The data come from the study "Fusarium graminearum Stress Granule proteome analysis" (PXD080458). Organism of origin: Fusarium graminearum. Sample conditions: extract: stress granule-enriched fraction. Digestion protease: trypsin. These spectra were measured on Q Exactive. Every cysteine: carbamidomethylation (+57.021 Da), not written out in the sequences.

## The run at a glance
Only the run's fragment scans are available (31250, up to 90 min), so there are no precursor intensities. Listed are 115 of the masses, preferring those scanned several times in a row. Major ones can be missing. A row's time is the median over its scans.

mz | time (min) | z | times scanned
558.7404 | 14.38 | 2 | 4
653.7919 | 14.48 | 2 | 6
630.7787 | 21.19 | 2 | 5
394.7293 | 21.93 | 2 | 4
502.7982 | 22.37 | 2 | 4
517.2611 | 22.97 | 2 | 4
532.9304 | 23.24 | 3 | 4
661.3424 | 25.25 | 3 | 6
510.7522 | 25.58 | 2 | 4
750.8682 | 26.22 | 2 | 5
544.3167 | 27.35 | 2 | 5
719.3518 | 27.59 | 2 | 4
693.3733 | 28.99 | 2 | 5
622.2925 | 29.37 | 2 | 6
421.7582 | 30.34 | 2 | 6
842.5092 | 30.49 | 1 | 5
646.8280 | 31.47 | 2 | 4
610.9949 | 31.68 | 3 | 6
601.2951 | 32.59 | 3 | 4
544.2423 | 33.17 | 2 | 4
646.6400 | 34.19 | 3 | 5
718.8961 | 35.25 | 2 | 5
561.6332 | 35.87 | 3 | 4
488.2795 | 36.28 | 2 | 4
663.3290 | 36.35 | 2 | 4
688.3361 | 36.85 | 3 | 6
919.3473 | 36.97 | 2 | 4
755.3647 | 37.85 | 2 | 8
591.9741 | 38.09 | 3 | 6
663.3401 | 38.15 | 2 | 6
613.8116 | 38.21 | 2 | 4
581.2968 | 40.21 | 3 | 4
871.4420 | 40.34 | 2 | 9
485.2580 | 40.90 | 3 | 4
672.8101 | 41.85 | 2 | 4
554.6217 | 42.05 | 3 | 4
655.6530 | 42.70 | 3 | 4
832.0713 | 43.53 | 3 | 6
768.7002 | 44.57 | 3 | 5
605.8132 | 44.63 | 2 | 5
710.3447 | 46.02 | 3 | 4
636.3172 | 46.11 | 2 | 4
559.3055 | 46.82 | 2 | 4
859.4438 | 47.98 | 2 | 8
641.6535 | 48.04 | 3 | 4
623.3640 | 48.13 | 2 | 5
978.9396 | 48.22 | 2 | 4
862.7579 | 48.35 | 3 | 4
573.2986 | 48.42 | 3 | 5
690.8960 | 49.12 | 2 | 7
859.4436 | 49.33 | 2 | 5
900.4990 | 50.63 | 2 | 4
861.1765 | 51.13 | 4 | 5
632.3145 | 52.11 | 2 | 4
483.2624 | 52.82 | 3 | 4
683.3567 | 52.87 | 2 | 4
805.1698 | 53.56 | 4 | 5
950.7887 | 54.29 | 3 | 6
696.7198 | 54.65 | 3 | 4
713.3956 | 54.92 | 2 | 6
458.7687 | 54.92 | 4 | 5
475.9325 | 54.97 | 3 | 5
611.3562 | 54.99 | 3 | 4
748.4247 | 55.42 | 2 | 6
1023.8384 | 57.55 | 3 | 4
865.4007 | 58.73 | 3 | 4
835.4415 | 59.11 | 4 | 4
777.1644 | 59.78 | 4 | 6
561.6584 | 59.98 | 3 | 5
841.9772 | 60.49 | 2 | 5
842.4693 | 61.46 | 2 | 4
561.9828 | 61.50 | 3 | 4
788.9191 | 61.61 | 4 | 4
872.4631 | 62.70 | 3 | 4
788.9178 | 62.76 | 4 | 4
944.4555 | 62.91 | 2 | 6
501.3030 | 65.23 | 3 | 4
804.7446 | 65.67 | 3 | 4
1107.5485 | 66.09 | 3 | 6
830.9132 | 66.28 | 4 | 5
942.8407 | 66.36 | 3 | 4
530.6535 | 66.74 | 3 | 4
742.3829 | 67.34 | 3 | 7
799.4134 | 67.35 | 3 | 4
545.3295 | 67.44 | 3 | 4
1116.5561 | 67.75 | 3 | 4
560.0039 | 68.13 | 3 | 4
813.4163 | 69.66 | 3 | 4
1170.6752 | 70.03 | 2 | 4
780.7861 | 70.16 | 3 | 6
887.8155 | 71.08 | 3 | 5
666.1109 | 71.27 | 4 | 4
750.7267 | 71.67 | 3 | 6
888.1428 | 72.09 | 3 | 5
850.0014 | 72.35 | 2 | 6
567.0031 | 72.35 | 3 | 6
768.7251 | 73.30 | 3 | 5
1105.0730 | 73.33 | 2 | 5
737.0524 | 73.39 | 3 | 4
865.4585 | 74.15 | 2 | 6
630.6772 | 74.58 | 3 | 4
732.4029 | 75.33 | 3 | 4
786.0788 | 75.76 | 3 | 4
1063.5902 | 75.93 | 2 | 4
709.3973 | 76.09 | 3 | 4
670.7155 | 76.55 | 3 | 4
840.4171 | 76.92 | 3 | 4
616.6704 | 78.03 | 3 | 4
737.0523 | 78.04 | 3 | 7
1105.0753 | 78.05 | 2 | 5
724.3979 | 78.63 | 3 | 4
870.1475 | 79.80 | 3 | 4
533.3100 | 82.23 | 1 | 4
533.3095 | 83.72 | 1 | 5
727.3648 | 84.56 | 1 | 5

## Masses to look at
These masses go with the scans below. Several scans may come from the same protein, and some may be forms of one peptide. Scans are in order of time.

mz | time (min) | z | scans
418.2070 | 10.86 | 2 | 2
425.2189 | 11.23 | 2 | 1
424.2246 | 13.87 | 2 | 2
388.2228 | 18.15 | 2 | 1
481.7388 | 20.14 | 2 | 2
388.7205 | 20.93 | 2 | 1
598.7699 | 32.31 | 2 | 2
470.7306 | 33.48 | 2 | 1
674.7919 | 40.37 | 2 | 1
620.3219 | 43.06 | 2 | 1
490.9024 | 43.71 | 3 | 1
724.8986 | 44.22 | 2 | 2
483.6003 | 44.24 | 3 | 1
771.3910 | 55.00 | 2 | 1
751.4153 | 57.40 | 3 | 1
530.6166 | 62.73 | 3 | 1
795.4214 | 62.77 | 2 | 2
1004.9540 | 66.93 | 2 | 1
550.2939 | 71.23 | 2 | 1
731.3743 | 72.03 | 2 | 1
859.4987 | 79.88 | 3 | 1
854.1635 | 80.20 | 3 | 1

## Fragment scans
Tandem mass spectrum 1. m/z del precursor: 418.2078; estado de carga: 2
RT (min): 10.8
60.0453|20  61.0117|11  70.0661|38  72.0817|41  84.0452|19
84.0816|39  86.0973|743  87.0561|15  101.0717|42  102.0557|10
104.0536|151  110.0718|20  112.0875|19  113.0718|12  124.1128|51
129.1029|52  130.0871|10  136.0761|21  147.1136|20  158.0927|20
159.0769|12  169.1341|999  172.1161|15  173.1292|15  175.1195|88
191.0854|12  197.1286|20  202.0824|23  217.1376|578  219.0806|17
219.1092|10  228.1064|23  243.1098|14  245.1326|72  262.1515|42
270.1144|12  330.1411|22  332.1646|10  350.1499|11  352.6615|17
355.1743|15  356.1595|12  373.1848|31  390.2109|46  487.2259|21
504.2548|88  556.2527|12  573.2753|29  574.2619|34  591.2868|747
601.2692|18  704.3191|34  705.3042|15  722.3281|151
Assigned peaks: y1 (175.12) | y2 (262.15) | y3 (390.21) | y4 (504.25) | y5 (591.29) | y6 (722.33) | b2 (245.13) | b3 (332.16) | b5 (574.26) | y1-17 (158.09) | y3-17 (373.18) | y4-17 (487.23) | y5-18 (573.28) | y6-18 (704.32) | y6-17 (705.30) | y6-18^2 (352.66) | b5-18 (556.25) | a2 (217.14) | internal MS-28 (191.09) | internal SN (202.08) | internal MS (219.08) | internal NQ (243.11) | internal SNQ (330.14) | immonium S (60.05) | immonium Q-17 (84.05) | immonium L/I (86.10) | immonium N (87.06) | immonium Q (101.07) | immonium M (104.05) | immonium R-17 (112.09)
Rank 1: LMSNQSR (prob. 99%)

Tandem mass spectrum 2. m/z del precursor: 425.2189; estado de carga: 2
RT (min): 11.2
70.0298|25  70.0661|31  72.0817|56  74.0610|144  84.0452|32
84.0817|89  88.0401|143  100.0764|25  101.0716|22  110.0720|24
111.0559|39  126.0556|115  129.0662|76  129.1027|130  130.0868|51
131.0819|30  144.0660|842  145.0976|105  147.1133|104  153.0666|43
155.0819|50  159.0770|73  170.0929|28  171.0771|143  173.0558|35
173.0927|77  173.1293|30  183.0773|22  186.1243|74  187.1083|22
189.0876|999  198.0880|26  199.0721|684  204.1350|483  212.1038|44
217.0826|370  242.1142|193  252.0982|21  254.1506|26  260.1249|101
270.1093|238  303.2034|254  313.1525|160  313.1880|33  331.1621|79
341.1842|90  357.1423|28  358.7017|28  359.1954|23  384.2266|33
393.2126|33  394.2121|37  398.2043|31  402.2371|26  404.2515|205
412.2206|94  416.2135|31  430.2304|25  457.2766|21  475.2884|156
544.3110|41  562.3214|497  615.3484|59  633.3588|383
Assigned peaks: y1 (147.11) | y2 (204.14) | y3 (303.20) | y4 (404.25) | y5 (475.29) | y6 (562.32) | y7 (633.36) | b2 (217.08) | y1-18 (129.10) | y1-17 (130.09) | y2-18 (186.12) | y2-17 (187.11) | y5-18 (457.28) | y6-18 (544.31) | y7-18 (615.35) | y8-18^2 (358.70) | y8-17^2 (359.20) | b2-18 (199.07) | b3-18 (270.11) | b4-18 (357.14) | a1 (88.04) | a2 (189.09) | a3 (260.12) | precursor-18^2 (416.21) | internal AS-28 (131.08) | internal TA-28 (145.10) | internal TA-18 (155.08) | internal AS (159.08) | internal TA (173.09) | internal TASA (331.16) | immonium V (72.08) | immonium T (74.06) | immonium K-17 (84.08)
Rank 1: DTASATVGK (prob. 99%)

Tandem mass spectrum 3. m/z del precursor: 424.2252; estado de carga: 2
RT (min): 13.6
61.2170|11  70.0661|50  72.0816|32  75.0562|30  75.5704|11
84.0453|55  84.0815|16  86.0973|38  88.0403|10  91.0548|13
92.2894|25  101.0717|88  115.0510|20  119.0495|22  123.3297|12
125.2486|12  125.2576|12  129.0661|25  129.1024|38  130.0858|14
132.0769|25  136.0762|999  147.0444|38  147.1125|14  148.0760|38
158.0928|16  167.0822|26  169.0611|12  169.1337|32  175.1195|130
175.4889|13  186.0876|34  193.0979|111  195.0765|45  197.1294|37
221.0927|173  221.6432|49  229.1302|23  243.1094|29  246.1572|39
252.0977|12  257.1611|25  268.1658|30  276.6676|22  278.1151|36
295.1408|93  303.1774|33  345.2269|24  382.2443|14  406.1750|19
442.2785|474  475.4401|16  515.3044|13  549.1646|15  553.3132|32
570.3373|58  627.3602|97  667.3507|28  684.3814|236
Assigned peaks: y1 (175.12) | y2 (246.16) | y3 (345.23) | y4 (442.28) | y4^2 (221.64) | y5 (570.34) | y6 (627.36) | y7 (684.38) | b2 (221.09) | b3 (278.12) | b4 (406.18) | y1-17 (158.09) | y2-17 (229.13) | y5-17 (553.31) | y7-17 (667.35) | a2 (193.10) | internal GG (115.05) | internal PV-28 (169.13) | internal GQ (186.09) | internal PV (197.13) | internal GGQ (243.11) | internal PVA (268.17) | immonium P (70.07) | immonium V (72.08) | immonium Q-17 (84.05) | immonium Q (101.07) | immonium Y (136.08)
Rank 1: YGGQPVAR (prob. 99%)

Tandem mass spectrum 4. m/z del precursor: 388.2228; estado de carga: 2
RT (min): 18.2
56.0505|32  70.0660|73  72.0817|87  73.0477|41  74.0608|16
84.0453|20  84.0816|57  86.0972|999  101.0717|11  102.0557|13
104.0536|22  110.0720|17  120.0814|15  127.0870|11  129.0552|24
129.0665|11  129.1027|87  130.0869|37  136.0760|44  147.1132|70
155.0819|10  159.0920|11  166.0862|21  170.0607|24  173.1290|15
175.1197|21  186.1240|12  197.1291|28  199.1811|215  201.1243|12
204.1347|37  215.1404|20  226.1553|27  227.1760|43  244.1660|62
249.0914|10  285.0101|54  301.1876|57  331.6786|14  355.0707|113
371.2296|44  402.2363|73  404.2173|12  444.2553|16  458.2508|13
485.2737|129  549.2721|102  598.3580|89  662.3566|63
Assigned peaks: y1 (147.11) | y2 (244.17) | y3 (301.19) | y4 (402.24) | y5 (549.27) | y6 (662.36) | y6^2 (331.68) | b2 (227.18) | y1-18 (129.10) | y1-17 (130.09) | y2-18 (226.16) | y5-64 (485.27) | y6-64 (598.36) | a2 (199.18) | internal GP-28 (127.09) | internal GP (155.08) | internal M(ox)T (249.09) | immonium P (70.07) | immonium T (74.06) | immonium K-17 (84.08) | immonium L/I (86.10) | immonium M (104.05)
Rank 1: LLM(ox)TGPK (prob. 99%)

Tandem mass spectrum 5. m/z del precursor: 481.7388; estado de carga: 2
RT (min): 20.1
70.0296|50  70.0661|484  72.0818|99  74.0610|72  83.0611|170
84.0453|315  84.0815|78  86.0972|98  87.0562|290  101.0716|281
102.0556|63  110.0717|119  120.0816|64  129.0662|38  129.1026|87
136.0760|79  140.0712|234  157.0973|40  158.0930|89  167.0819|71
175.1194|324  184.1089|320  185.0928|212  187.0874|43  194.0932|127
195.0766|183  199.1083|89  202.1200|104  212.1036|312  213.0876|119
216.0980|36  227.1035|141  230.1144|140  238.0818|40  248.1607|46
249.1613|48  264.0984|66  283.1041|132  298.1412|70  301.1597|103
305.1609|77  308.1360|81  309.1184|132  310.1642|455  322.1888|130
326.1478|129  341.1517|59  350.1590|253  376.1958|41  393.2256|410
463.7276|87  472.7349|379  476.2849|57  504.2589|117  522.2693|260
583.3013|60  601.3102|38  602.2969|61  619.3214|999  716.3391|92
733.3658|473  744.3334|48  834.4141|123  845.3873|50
Assigned peaks: y1 (175.12) | y2 (322.19) | y3 (393.23) | y4 (522.27) | y5 (619.32) | y5^2 (310.16) | y6 (733.37) | y7 (834.41) | b2 (230.11) | y1-17 (158.09) | y2-17 (305.16) | y3-17 (376.20) | y4-18 (504.26) | y5-18 (601.31) | y5-17 (602.30) | y5-18^2 (301.16) | y6-17 (716.34) | b2-18 (212.10) | b2-17 (213.09) | b3-18 (326.15) | a1 (101.07) | a2 (202.12) | precursor-18^2 (472.73) | internal PE-28 (199.11) | internal TN (216.10) | internal PE (227.10) | internal PEA (298.14) | immonium P (70.07) | immonium T (74.06) | immonium E-18 (84.05) | immonium N (87.06) | immonium E (102.06) | immonium F (120.08)
Rank 1: QTNPEAFR (prob. 99%)

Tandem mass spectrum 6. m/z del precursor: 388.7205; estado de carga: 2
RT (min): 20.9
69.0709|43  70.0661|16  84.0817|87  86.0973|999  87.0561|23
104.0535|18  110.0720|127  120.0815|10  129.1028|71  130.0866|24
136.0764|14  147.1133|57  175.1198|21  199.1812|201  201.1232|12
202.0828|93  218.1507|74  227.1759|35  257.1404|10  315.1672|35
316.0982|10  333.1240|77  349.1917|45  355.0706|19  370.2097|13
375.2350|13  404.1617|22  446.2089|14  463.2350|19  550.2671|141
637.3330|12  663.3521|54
Assigned peaks: y1 (147.11) | y2 (218.15) | y3 (349.19) | y4 (463.24) | y5 (550.27) | y6 (663.35) | b2 (227.18) | y1-18 (129.10) | y1-17 (130.09) | y2-17 (201.12) | y4-17 (446.21) | a2 (199.18) | internal SN (202.08) | internal LSN (315.17) | internal SNM (333.12) | internal SNMA (404.16) | immonium K-17 (84.08) | immonium L/I (86.10) | immonium N (87.06) | immonium M (104.05)
Rank 1: ILSNMAK (prob. 99%)

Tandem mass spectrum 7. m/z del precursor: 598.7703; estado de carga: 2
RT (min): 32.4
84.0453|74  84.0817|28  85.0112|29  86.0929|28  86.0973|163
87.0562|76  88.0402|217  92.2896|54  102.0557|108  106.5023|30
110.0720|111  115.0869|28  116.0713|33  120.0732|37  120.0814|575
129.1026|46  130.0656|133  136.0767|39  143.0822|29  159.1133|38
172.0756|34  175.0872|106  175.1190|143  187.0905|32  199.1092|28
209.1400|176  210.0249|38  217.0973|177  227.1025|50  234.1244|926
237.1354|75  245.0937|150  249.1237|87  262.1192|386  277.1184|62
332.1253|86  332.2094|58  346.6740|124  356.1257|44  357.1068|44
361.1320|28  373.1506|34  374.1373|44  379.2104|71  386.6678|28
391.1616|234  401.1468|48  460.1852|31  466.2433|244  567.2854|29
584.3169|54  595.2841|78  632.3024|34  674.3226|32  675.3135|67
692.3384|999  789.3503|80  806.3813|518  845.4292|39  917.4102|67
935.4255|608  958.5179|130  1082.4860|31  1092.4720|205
Assigned peaks: y1 (175.12) | y3 (379.21) | y4 (466.24) | y5 (595.28) | y6 (692.34) | y6^2 (346.67) | y7 (806.38) | y8 (935.43) | y9 (1082.49) | b2 (262.12) | b3 (391.16) | y6-18 (674.32) | y6-17 (675.31) | y7-17 (789.35) | y8-18 (917.41) | b2-17 (245.09) | b3-18 (373.15) | b3-17 (374.14) | a1 (87.06) | a2 (234.12) | internal PE-28 (199.11) | internal PE (227.10) | internal FE-28 (249.12) | internal FE (277.12) | immonium E-18 (84.05) | immonium E (102.06) | immonium F (120.08)
Rank 1: NFENPESGFR (prob. 99%)

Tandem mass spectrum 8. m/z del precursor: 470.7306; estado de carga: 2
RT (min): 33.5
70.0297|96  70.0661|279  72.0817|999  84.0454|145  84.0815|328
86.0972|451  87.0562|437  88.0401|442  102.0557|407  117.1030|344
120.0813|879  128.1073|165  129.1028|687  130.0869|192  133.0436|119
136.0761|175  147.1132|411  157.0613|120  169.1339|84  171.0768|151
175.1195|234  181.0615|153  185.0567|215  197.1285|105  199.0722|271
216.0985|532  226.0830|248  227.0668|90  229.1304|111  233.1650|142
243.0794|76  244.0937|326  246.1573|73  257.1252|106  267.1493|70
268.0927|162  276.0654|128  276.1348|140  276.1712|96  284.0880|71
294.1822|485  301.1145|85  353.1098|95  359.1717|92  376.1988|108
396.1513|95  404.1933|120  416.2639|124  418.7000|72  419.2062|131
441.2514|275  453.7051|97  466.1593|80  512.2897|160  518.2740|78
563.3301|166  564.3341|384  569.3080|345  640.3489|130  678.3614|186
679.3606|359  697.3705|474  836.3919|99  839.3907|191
Assigned peaks: y1 (147.11) | y2 (294.18) | y3 (441.25) | y4 (512.29) | y5 (569.31) | y6 (640.35) | y7 (697.37) | b2 (244.09) | b3 (301.11) | y1-18 (129.10) | y1-17 (130.09) | y2-18 (276.17) | b2-18 (226.08) | b2-17 (227.07) | b3-17 (284.09) | a1 (87.06) | a2 (216.10) | internal GAGA (257.13) | internal GAF (276.13) | immonium E-18 (84.05) | immonium K-17 (84.08) | immonium E (102.06) | immonium F (120.08)
Rank 1: NEGAGAFFK (prob. 99%)

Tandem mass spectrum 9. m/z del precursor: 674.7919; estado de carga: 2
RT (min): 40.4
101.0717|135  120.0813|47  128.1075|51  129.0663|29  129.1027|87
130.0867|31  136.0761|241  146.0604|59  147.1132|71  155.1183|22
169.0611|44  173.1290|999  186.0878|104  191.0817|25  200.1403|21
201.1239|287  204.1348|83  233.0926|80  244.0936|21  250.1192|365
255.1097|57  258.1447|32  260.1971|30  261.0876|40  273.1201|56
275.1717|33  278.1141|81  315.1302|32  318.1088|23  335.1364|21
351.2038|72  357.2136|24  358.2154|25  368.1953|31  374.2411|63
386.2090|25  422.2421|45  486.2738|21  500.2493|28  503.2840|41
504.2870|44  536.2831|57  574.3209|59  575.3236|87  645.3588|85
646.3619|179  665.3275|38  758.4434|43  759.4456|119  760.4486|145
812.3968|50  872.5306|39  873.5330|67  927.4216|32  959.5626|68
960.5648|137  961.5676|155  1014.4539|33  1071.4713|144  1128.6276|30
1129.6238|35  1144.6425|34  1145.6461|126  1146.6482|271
Assigned peaks: y1 (147.11) | y2 (204.13) | y3 (351.20) | y4 (422.24) | y5 (536.28) | y6 (665.33) | y7 (812.40) | y8 (927.42) | y9 (1014.45) | y10 (1071.47) | b2 (278.11) | b3 (335.14) | y1-18 (129.10) | y1-17 (130.09) | b2-17 (261.09) | b3-17 (318.11) | a2 (250.12) | internal ENA (315.13) | immonium F (120.08) | immonium Y (136.08)
Rank 1: NYGSDFENAFGK (prob. 99%)

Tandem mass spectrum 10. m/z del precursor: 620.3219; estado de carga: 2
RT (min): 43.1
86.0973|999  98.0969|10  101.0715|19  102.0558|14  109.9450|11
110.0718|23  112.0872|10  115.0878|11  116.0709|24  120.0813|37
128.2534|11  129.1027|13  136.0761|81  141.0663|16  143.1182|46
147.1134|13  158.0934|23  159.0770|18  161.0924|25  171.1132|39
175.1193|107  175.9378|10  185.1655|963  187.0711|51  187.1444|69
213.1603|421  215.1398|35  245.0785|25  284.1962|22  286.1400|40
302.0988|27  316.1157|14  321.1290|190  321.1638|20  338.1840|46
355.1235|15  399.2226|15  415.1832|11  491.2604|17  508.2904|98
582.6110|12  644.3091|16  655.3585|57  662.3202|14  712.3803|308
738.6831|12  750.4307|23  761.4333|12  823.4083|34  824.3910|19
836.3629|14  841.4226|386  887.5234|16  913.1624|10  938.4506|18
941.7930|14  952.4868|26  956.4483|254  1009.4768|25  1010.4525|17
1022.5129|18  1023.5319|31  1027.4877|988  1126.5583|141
Assigned peaks: y1 (175.12) | y2 (338.18) | y4 (508.29) | y5 (655.36) | y6 (712.38) | y7 (841.42) | y8 (956.45) | y9 (1027.49) | y10 (1126.56) | b2 (213.16) | b3 (284.20) | b4 (399.22) | y1-17 (158.09) | y4-17 (491.26) | y7-18 (823.41) | y7-17 (824.39) | y9-18 (1009.48) | y9-17 (1010.45) | a2 (185.17) | internal VA-28 (143.12) | internal AD-28 (159.08) | internal VA (171.11) | internal AD (187.07) | internal DE (245.08) | internal VAD (286.14) | internal DEG (302.10) | internal ADE (316.12) | internal VADE (415.18) | immonium L/I (86.10) | immonium E (102.06) | immonium R-17 (112.09) | immonium F (120.08) | immonium Y (136.08)
Rank 1: IVADEGFGLYR (prob. 99%)

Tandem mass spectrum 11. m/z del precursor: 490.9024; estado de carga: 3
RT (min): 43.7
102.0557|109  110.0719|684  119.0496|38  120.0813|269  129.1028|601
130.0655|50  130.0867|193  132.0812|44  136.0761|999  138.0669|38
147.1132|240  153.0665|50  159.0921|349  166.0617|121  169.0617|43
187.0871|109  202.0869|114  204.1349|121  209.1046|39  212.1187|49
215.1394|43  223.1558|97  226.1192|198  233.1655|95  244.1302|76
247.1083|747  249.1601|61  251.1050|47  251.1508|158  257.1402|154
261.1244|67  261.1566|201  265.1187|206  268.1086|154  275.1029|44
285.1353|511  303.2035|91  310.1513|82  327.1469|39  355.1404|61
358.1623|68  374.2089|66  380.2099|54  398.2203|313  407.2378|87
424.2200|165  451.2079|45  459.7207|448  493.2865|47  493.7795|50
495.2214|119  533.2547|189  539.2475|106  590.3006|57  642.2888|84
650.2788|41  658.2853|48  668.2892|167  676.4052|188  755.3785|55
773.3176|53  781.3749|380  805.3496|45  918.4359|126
Assigned peaks: y1 (147.11) | y2 (261.16) | y3 (424.22) | y4 (539.25) | y5 (668.29) | y6 (781.37) | y7 (918.44) | y7^2 (459.72) | y8^2 (533.25) | y1-18 (129.10) | y1-17 (130.09) | y2-17 (244.13) | y4-18^2 (261.12) | y5-18 (650.28) | y7-17^2 (451.21) | b2-18 (275.10) | a1 (102.06) | a2 (265.12) | internal HL-28 (223.16) | internal HL (251.15) | internal FH-28 (257.14) | internal FH (285.14) | internal LED (358.16) | internal LFH (398.22) | internal HLED (495.22) | immonium H (110.07) | immonium F (120.08) | immonium Y (136.08)
Rank 1: EYLFHLEDYNK (prob. 99%)

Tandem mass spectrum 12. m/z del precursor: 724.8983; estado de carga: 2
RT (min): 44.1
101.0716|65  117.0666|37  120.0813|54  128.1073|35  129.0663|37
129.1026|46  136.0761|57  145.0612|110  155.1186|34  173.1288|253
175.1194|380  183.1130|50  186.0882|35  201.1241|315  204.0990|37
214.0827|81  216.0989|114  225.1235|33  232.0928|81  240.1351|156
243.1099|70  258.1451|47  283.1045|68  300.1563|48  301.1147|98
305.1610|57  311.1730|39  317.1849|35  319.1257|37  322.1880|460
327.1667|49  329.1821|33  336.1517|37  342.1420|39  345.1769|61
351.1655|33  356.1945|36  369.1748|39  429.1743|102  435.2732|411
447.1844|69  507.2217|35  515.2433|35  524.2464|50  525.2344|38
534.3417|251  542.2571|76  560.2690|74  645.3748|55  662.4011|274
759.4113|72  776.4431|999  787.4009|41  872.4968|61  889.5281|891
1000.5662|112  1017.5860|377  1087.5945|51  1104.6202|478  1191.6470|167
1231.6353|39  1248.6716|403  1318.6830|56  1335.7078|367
Assigned peaks: y1 (175.12) | y2 (322.19) | y3 (435.27) | y4 (534.34) | y5 (662.40) | y6 (776.44) | y7 (889.53) | y8 (1017.59) | y9 (1104.62) | y10 (1191.65) | y11 (1248.67) | y12 (1335.71) | b2 (201.12) | b3 (258.15) | b4 (345.18) | b6 (560.27) | b8 (787.40) | y2-17 (305.16) | y5-17 (645.37) | y6-17 (759.41) | y7-17 (872.50) | y8-17 (1000.57) | y9-17 (1087.59) | y11-17 (1231.64) | y12-17 (1318.68) | b2-18 (183.11) | b3-18 (240.14) | b4-18 (327.17) | b6-18 (542.26) | a2 (173.13) | a4 (317.18) | internal SG-28 (117.07) | internal SG (145.06) | internal SGS-18 (214.08) | internal SQ (216.10) | internal SGS (232.09) | internal NQ (243.11) | internal SQL-18 (311.17) | internal SGSS (319.13) | internal SQL (329.18) | internal QLN (356.19) | immonium Q (101.07) | immonium F (120.08)
Rank 1: ISGSSQLNQVIFR (prob. 99%)

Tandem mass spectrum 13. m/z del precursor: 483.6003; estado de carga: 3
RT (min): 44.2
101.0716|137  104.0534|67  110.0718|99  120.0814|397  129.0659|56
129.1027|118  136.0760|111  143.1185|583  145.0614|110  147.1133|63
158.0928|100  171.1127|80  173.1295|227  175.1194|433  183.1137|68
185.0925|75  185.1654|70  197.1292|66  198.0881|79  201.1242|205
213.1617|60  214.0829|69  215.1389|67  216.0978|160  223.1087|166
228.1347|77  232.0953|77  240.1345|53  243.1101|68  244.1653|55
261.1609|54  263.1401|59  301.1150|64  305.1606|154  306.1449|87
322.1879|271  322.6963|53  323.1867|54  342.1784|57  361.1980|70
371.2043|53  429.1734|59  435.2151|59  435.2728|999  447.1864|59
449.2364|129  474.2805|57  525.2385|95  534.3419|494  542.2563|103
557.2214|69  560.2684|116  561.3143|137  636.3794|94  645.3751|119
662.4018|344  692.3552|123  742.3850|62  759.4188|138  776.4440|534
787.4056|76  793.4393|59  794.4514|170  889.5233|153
The same neutral mass as scan 12, in a different charge state and at about the same time. The peaks in common include scan 12's b6, y1, y2, y3, y4, y5, y6 and y7.
Assigned peaks: y1 (175.12) | y2 (322.19) | y3 (435.27) | y4 (534.34) | y5 (662.40) | y6 (776.44) | y7 (889.52) | b2 (201.12) | b6 (560.27) | y1-17 (158.09) | y2-17 (305.16) | y5-17 (645.38) | y5-17^2 (323.19) | y6-17 (759.42) | b2-18 (183.11) | b3-18 (240.13) | b6-18 (542.26) | a2 (173.13) | internal SG (145.06) | internal VI-28 (185.17) | internal SQ-18 (198.09) | internal VI (213.16) | internal SGS-18 (214.08) | internal SQ (216.10) | internal LN (228.13) | internal SGS (232.10) | internal NQ (243.11) | internal IF (261.16) | internal NQV (342.18) | immonium Q (101.07) | immonium F (120.08)
Rank 1: ISGSSQLNQVIFR (prob. 99%)

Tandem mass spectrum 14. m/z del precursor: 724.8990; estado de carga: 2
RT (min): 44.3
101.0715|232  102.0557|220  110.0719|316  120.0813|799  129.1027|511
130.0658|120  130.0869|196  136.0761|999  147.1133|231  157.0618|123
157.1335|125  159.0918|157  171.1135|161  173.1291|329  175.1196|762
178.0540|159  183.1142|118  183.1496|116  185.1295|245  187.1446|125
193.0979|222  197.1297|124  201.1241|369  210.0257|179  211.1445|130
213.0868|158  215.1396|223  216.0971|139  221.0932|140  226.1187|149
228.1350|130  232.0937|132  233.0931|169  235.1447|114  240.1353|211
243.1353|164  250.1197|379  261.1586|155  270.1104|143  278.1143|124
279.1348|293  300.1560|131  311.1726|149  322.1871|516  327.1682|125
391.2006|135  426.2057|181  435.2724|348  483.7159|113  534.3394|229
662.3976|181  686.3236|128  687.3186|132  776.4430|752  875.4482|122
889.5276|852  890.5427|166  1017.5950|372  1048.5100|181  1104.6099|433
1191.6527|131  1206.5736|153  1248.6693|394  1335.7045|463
Same precursor as scan 12 and at about the same time. Shared peaks include scan 12's y5, y6, y7, y8, y9, y10, y11 and y12.
Assigned peaks: y1 (175.12) | y2 (322.19) | y3 (435.27) | y4 (534.34) | y5 (662.40) | y6 (776.44) | y7 (889.53) | y8 (1017.60) | y9 (1104.61) | y10 (1191.65) | y11 (1248.67) | y12 (1335.70) | b2 (201.12) | b2-18 (183.11) | b3-18 (240.14) | b4-18 (327.17) | a2 (173.13) | internal SQ (216.10) | internal LN (228.14) | internal SGS (232.09) | internal IF (261.16) | immonium Q (101.07) | immonium F (120.08)
Rank 1: ISGSSQLNQVIFR (prob. 99%)

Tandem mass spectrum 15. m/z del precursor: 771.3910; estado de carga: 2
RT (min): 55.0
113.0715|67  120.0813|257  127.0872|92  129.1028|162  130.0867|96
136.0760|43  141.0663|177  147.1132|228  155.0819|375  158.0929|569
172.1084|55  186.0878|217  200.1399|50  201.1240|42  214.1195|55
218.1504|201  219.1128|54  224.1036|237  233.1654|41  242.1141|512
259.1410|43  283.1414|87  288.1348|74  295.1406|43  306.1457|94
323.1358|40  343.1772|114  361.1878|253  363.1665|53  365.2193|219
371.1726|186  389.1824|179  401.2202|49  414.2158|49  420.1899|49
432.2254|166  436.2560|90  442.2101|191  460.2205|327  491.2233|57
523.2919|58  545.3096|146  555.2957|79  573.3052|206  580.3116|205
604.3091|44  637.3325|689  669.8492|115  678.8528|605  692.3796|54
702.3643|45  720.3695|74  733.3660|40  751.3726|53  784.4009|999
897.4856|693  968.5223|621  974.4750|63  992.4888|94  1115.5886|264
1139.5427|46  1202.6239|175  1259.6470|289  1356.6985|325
Assigned peaks: y1 (147.11) | y2 (218.15) | y3 (365.22) | y4 (436.26) | y5 (523.29) | y6 (580.31) | y7 (637.33) | y8 (784.40) | y9 (897.49) | y10 (968.52) | y11 (1115.59) | y12 (1202.62) | y13 (1259.65) | y14 (1356.70) | y14^2 (678.85) | b2 (186.09) | b3 (283.14) | y1-18 (129.10) | y1-17 (130.09) | y2-18 (200.14) | y2-17 (201.12) | y14-18^2 (669.85) | b4-17 (323.14) | a2 (158.09) | internal PG-28 (127.09) | internal PG (155.08) | internal FA (219.11) | internal PGS-18 (224.10) | internal PGS (242.11) | internal SFA-18 (288.13) | internal SFA (306.15) | internal GSFA (363.17) | internal PGSF (389.18) | internal PGSFA (460.22) | internal PGSFAL (573.31) | immonium F (120.08)
Rank 1: NAPGSFALFGGSAFAK (prob. 99%)

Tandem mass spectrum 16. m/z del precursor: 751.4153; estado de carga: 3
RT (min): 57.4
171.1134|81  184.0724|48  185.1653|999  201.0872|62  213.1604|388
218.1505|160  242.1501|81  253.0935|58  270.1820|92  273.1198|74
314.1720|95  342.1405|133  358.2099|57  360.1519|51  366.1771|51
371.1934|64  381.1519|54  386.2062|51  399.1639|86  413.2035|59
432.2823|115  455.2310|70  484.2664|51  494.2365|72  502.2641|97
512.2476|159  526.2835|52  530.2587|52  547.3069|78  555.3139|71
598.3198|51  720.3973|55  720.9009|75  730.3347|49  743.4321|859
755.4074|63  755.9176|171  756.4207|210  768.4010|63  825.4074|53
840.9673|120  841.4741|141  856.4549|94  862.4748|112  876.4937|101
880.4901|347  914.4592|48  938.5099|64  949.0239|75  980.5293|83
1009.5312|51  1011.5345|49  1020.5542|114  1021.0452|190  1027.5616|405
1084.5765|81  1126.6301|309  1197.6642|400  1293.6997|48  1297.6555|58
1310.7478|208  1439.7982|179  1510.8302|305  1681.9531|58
Assigned peaks: y2 (218.15) | y4 (432.28) | y5 (547.31) | y7 (743.43) | y8 (880.49) | y9 (1027.56) | y11 (1197.66) | y12 (1310.75) | y13 (1439.80) | y13^2 (720.40) | y14 (1510.83) | y14^2 (755.92) | y16^2 (840.97) | y17^2 (876.49) | y21^2 (1020.55) | b2 (213.16) | b3 (270.18) | b16^2 (755.41) | y8-18 (862.47) | y21-18^2 (1011.53) | a2 (185.17) | internal LG (171.11) | internal AE (201.09) | internal AGI (242.15) | internal GSAG (273.12) | internal IAE (314.17) | internal GIAE (371.19) | internal PVDT (413.20) | y13^2+i (720.90) | y14^2+i (756.42) | y16^2+i (841.47)
Rank 1: VLGSGSAGIAELAVFHPVDTIAK (prob. 99%)

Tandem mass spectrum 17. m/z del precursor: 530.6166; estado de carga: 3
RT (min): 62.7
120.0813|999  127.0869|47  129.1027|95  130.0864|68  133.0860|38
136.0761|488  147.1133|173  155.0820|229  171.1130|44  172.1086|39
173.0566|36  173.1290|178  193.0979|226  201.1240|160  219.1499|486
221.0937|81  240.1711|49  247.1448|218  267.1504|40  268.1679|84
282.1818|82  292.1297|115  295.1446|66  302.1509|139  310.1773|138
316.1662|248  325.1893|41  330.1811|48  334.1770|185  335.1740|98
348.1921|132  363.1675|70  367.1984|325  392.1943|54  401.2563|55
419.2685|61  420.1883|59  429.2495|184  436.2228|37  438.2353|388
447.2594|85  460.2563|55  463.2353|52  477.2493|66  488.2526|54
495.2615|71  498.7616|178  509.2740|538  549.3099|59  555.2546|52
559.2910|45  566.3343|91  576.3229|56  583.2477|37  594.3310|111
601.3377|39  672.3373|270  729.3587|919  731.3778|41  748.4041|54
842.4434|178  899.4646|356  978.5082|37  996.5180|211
Assigned peaks: y1 (147.11) | y2 (310.18) | y3 (367.20) | y4 (438.24) | y5 (509.27) | y6 (672.34) | y7 (729.36) | y8 (842.44) | y9 (899.46) | y10 (996.52) | y10^2 (498.76) | b2 (247.14) | b3 (334.18) | b4 (447.26) | b5 (594.33) | b7 (748.40) | y1-18 (129.10) | y1-17 (130.09) | b3-18 (316.17) | b4-18 (429.25) | b5-18 (576.32) | a2 (219.15) | a4 (419.27) | a5 (566.33) | internal PG-28 (127.09) | internal PG (155.08) | internal GL (171.11) | internal SL-28 (173.13) | internal GY-28 (193.10) | internal SL (201.12) | internal GY (221.09) | internal PGL (268.17) | internal GYA (292.13) | internal FPG (302.15) | internal PGLG (325.19) | internal SLF-18 (330.18) | internal SLF (348.19) | internal GYAA (363.17) | internal PGLGY (488.25) | internal PGLGYA (559.29) | immonium F (120.08) | immonium Y (136.08)
Rank 1: FVSLFPGLGYAAGYK (prob. 99%)

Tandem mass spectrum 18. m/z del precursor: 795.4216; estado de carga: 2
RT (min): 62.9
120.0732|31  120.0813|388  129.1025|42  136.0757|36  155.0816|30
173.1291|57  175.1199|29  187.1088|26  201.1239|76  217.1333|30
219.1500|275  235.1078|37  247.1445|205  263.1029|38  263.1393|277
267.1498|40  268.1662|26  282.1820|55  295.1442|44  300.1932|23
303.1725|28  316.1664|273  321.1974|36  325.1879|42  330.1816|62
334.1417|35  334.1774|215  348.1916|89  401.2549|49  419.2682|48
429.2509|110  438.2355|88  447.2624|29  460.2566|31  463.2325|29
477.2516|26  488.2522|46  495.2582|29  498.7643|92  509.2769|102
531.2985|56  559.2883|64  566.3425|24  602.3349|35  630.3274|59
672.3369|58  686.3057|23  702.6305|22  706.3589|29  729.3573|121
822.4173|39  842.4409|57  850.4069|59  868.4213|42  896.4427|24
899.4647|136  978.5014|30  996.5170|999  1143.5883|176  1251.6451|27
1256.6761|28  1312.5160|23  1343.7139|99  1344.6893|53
Same neutral mass as scan 17, in a different charge state and at about the same time. The peaks in common include that scan's y4, y5, y6, y7, y8, y9, y10 and y10^2.
Assigned peaks: y4 (438.24) | y5 (509.28) | y6 (672.34) | y7 (729.36) | y8 (842.44) | y9 (899.46) | y10 (996.52) | y10^2 (498.76) | y11 (1143.59) | y12 (1256.68) | y13 (1343.71) | b2 (247.14) | b3 (334.18) | b4 (447.26) | y1-18 (129.10) | b3-18 (316.17) | b4-18 (429.25) | a2 (219.15) | a4 (419.27) | internal PG (155.08) | internal SL-28 (173.13) | internal VS (187.11) | internal SL (201.12) | internal YA (235.11) | internal PGL (268.17) | internal VSL-18 (282.18) | internal VSL (300.19) | internal PGLG (325.19) | internal SLF-18 (330.18) | internal SLF (348.19) | internal PGLGY (488.25) | internal PGLGYA (559.29) | immonium F (120.08) | immonium Y (136.08)
Rank 1: FVSLFPGLGYAAGYK (prob. 99%)

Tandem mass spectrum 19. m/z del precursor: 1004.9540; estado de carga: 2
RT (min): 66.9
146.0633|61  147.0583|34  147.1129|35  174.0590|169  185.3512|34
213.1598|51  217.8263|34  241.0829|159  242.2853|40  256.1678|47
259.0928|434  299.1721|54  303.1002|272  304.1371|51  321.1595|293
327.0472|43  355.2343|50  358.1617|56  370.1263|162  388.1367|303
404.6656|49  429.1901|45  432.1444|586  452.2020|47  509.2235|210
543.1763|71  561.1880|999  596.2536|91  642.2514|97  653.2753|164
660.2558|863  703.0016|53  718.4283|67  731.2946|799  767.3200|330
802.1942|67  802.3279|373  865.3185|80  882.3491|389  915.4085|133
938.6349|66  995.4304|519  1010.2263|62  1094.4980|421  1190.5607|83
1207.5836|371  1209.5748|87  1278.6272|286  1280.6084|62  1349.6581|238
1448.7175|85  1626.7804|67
Assigned peaks: no ion series assigned
Rank 1: no confident match

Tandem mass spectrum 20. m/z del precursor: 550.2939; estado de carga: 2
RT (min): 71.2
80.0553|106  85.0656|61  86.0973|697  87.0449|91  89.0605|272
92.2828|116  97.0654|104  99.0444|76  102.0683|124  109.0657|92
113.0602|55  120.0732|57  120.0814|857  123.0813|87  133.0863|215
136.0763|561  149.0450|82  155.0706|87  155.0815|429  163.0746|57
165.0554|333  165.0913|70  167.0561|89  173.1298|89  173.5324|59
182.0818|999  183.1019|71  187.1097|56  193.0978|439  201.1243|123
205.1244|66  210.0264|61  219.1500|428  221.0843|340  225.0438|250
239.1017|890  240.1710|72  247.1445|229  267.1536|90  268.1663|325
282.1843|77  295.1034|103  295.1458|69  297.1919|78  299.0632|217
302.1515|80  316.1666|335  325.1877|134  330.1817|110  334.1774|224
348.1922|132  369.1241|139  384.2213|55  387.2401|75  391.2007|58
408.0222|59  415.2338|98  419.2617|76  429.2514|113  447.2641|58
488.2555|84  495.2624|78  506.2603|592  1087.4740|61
Relative to scan 17, the neutral mass is about 490.25 Da lighter. Shared peaks include scan 17's b2, b3 and b4. Moved by the same mass: that scan's y6 to 182.08 (y1 here), y7 to 239.10 (y2 here), y10 to 506.26 (y5 here).
Assigned peaks: y1 (182.08) | y2 (239.10) | y5 (506.26) | b2 (247.14) | b3 (334.18) | b4 (447.26) | y4-18 (391.20) | b3-18 (316.17) | b4-18 (429.25) | a2 (219.15) | internal PG (155.08) | internal SL-28 (173.13) | internal VS (187.11) | internal SL (201.12) | internal PGL (268.17) | internal FPG (302.15) | internal PGLG (325.19) | internal SLF-18 (330.18) | internal SLF (348.19) | internal LFPG (415.23) | immonium L/I (86.10) | immonium F (120.08) | immonium Y (136.08)
Rank 1: FVSLFPGLGY (prob. 99%)

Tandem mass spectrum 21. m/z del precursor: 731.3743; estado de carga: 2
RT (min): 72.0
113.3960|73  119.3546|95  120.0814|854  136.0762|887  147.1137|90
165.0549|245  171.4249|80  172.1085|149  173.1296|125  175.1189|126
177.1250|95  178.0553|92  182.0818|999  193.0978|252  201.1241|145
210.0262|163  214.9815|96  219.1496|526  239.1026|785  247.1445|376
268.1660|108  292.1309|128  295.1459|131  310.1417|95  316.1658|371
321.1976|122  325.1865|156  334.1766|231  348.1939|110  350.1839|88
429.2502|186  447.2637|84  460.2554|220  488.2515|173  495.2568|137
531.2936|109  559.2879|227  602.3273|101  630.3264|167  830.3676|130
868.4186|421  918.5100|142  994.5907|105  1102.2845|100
Against scan 17, this peptide measures about 128.09 Da lighter. Recurring here: that scan's b2, b3 and b4. Shifted by that mass: that scan's y2 to 182.08 (y1 here), y3 to 239.10 (y2 here), y4 to 310.14 (y3 here), y10 to 868.42 (y9 here).
Assigned peaks: y1 (182.08) | y2 (239.10) | y3 (310.14) | y9 (868.42) | b2 (247.14) | b3 (334.18) | b4 (447.26) | b9 (918.51) | y3-18 (292.13) | b3-18 (316.17) | b4-18 (429.25) | a2 (219.15) | internal SL-28 (173.13) | internal SL (201.12) | internal PGL (268.17) | internal PGLG (325.19) | internal SLF (348.19) | internal PGLGY (488.25) | internal PGLGYA (559.29) | immonium F (120.08) | immonium Y (136.08)
Rank 1: FVSLFPGLGYAAGY (prob. 99%)

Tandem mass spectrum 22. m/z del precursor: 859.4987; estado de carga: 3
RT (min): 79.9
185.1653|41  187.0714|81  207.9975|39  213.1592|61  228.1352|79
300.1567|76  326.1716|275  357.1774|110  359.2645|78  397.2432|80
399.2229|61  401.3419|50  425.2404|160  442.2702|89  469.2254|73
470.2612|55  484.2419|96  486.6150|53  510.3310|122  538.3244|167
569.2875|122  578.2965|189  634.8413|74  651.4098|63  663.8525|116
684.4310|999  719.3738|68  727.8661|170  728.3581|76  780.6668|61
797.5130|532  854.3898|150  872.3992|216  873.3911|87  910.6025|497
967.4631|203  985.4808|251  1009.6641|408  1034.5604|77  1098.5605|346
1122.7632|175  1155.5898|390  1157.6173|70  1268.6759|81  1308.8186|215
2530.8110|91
Assigned peaks: y3 (359.26) | y6 (684.43) | y7 (797.51) | y8 (910.60) | y9 (1009.66) | y10 (1122.76) | y12 (1308.82) | b4 (469.23) | b9 (872.40) | b10 (985.48) | b11 (1098.56) | b12 (1155.59) | b12^2 (578.30) | b13 (1268.68) | b13^2 (634.84) | b15^2 (727.87) | b9-18 (854.39) | b10-18 (967.46) | b10-18^2 (484.24) | b11-64 (1034.56) | b12-18^2 (569.29) | internal IV-28 (185.17) | internal GE (187.07) | internal IV (213.16) | internal GIG (228.14) | internal IGE (300.16) | internal PLD (326.17) | internal GIGE (357.18) | internal GEIV (399.22) | internal PLDV (425.24) | internal PLDVL (538.32)
Rank 1: AIM(ox)HSTAGSLIGIGEIVLLPLDVLK (prob. 99%)

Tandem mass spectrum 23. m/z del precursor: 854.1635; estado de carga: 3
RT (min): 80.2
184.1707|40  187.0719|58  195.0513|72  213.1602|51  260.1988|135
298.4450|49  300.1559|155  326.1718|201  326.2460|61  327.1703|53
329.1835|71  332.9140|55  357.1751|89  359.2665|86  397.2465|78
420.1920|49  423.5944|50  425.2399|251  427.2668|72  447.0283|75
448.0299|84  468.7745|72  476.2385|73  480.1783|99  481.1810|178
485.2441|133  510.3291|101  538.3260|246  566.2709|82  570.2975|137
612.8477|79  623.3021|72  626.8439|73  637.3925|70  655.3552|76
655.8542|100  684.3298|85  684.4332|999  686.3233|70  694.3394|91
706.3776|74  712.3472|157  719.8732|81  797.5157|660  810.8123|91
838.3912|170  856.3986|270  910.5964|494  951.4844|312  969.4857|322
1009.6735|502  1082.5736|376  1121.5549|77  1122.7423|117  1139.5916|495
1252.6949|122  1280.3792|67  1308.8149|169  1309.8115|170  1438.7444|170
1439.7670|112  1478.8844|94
Compared with scan 22, the neutral mass is about 16.01 Da lighter. The peaks in common include that scan's y3, y6, y7, y8, y9, y10 and y12. Shifted by that mass, divided by the ion's charge: scan 22's b9 to 856.40, b10 to 969.49, b11 to 1082.57, b12 to 1139.59, b12^2 to 570.30.
Assigned peaks: y2 (260.20) | y3 (359.27) | y6 (684.43) | y7 (797.52) | y8 (910.60) | y9 (1009.67) | y10 (1122.74) | y12 (1308.81) | b7 (712.35) | b9 (856.40) | b10 (969.49) | b10^2 (485.24) | b11 (1082.57) | b12 (1139.59) | b12^2 (570.30) | b13 (1252.69) | b13^2 (626.84) | b14^2 (655.36) | b15 (1438.74) | b15^2 (719.87) | b6-18 (623.30) | b7-18 (694.34) | b9-18 (838.39) | b10-18 (951.48) | b10-18^2 (476.24) | internal GE (187.07) | internal IV (213.16) | internal IGE (300.16) | internal PLD (326.17) | internal IVL (326.25) | internal AGSL (329.18) | internal GIGE (357.18) | internal PLDV (425.24) | internal PLDVL (538.33) | b14^2+i (655.85) | y12+i (1309.81)
Rank 1: AIMHSTAGSLIGIGEIVLLPLDVLK (prob. 99%)

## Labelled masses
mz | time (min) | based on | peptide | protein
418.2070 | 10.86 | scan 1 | LMSNQSR | Mitochondrial GTP/GDP carrier protein 1 (A0A2H3HHN7)
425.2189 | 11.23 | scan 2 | DTASATVGK | Mitochondrial GTP/GDP carrier protein 1 (A0A2H3HHN7)
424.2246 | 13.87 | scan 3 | YGGQPVAR | Mitochondrial GTP/GDP carrier protein 1 (A0A2H3HHN7)
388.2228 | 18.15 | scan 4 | LLM(ox)TGPK | Mitochondrial GTP/GDP carrier protein 1 (A0A2H3HHN7)
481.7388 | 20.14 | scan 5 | QTNPEAFR | Mitochondrial GTP/GDP carrier protein 1 (A0A2H3HHN7)
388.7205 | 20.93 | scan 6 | ILSNMAK | Mitochondrial GTP/GDP carrier protein 1 (A0A2H3HHN7)
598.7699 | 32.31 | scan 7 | NFENPESGFR | Mitochondrial GTP/GDP carrier protein 1 (A0A2H3HHN7)
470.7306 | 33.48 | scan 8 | NEGAGAFFK | Mitochondrial GTP/GDP carrier protein 1 (A0A2H3HHN7)
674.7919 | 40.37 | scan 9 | NYGSDFENAFGK | Mitochondrial GTP/GDP carrier protein 1 (A0A2H3HHN7)
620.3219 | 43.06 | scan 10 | IVADEGFGLYR | Mitochondrial GTP/GDP carrier protein 1 (A0A2H3HHN7)
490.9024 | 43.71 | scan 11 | EYLFHLEDYNK | Mitochondrial GTP/GDP carrier protein 1 (A0A2H3HHN7)
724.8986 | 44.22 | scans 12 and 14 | ISGSSQLNQVIFR | Mitochondrial GTP/GDP carrier protein 1 (A0A2H3HHN7)
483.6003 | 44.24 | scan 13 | ISGSSQLNQVIFR | Mitochondrial GTP/GDP carrier protein 1 (A0A2H3HHN7)
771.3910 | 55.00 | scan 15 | NAPGSFALFGGSAFAK | Mitochondrial GTP/GDP carrier protein 1 (A0A2H3HHN7)
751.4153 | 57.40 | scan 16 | VLGSGSAGIAELAVFHPVDTIAK | Mitochondrial GTP/GDP carrier protein 1 (A0A2H3HHN7)
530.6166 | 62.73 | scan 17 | FVSLFPGLGYAAGYK | Mitochondrial GTP/GDP carrier protein 1 (A0A2H3HHN7)
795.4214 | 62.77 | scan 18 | FVSLFPGLGYAAGYK | Mitochondrial GTP/GDP carrier protein 1 (A0A2H3HHN7)
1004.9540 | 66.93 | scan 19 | unassigned | -
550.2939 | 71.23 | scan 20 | FVSLFPGLGY | Mitochondrial GTP/GDP carrier protein 1 (A0A2H3HHN7)
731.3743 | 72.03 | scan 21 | FVSLFPGLGYAAGY | Mitochondrial GTP/GDP carrier protein 1 (A0A2H3HHN7)
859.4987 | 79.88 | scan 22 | AIM(ox)HSTAGSLIGIGEIVLLPLDVLK | Mitochondrial GTP/GDP carrier protein 1 (A0A2H3HHN7)
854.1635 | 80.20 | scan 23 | AIMHSTAGSLIGIGEIVLLPLDVLK | Mitochondrial GTP/GDP carrier protein 1 (A0A2H3HHN7)

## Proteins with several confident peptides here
- Scans 1, 2, 3, 4, 5, 6, 7, 8, 9, 10, 11, 12, 13, 14, 15, 16, 17, 18, 20, 21, 22 and 23: 18 peptides of Mitochondrial GTP/GDP carrier protein 1 (FUG_LOCUS541981, A0A2H3HHN7, Gibberella zeae). These scans cover residues 16-38, 40-68, 70-84, 92-99, 105-116, 121-145, 149-156, 163-173, 182-208, 243-268 and 274-280 of its 301 residues.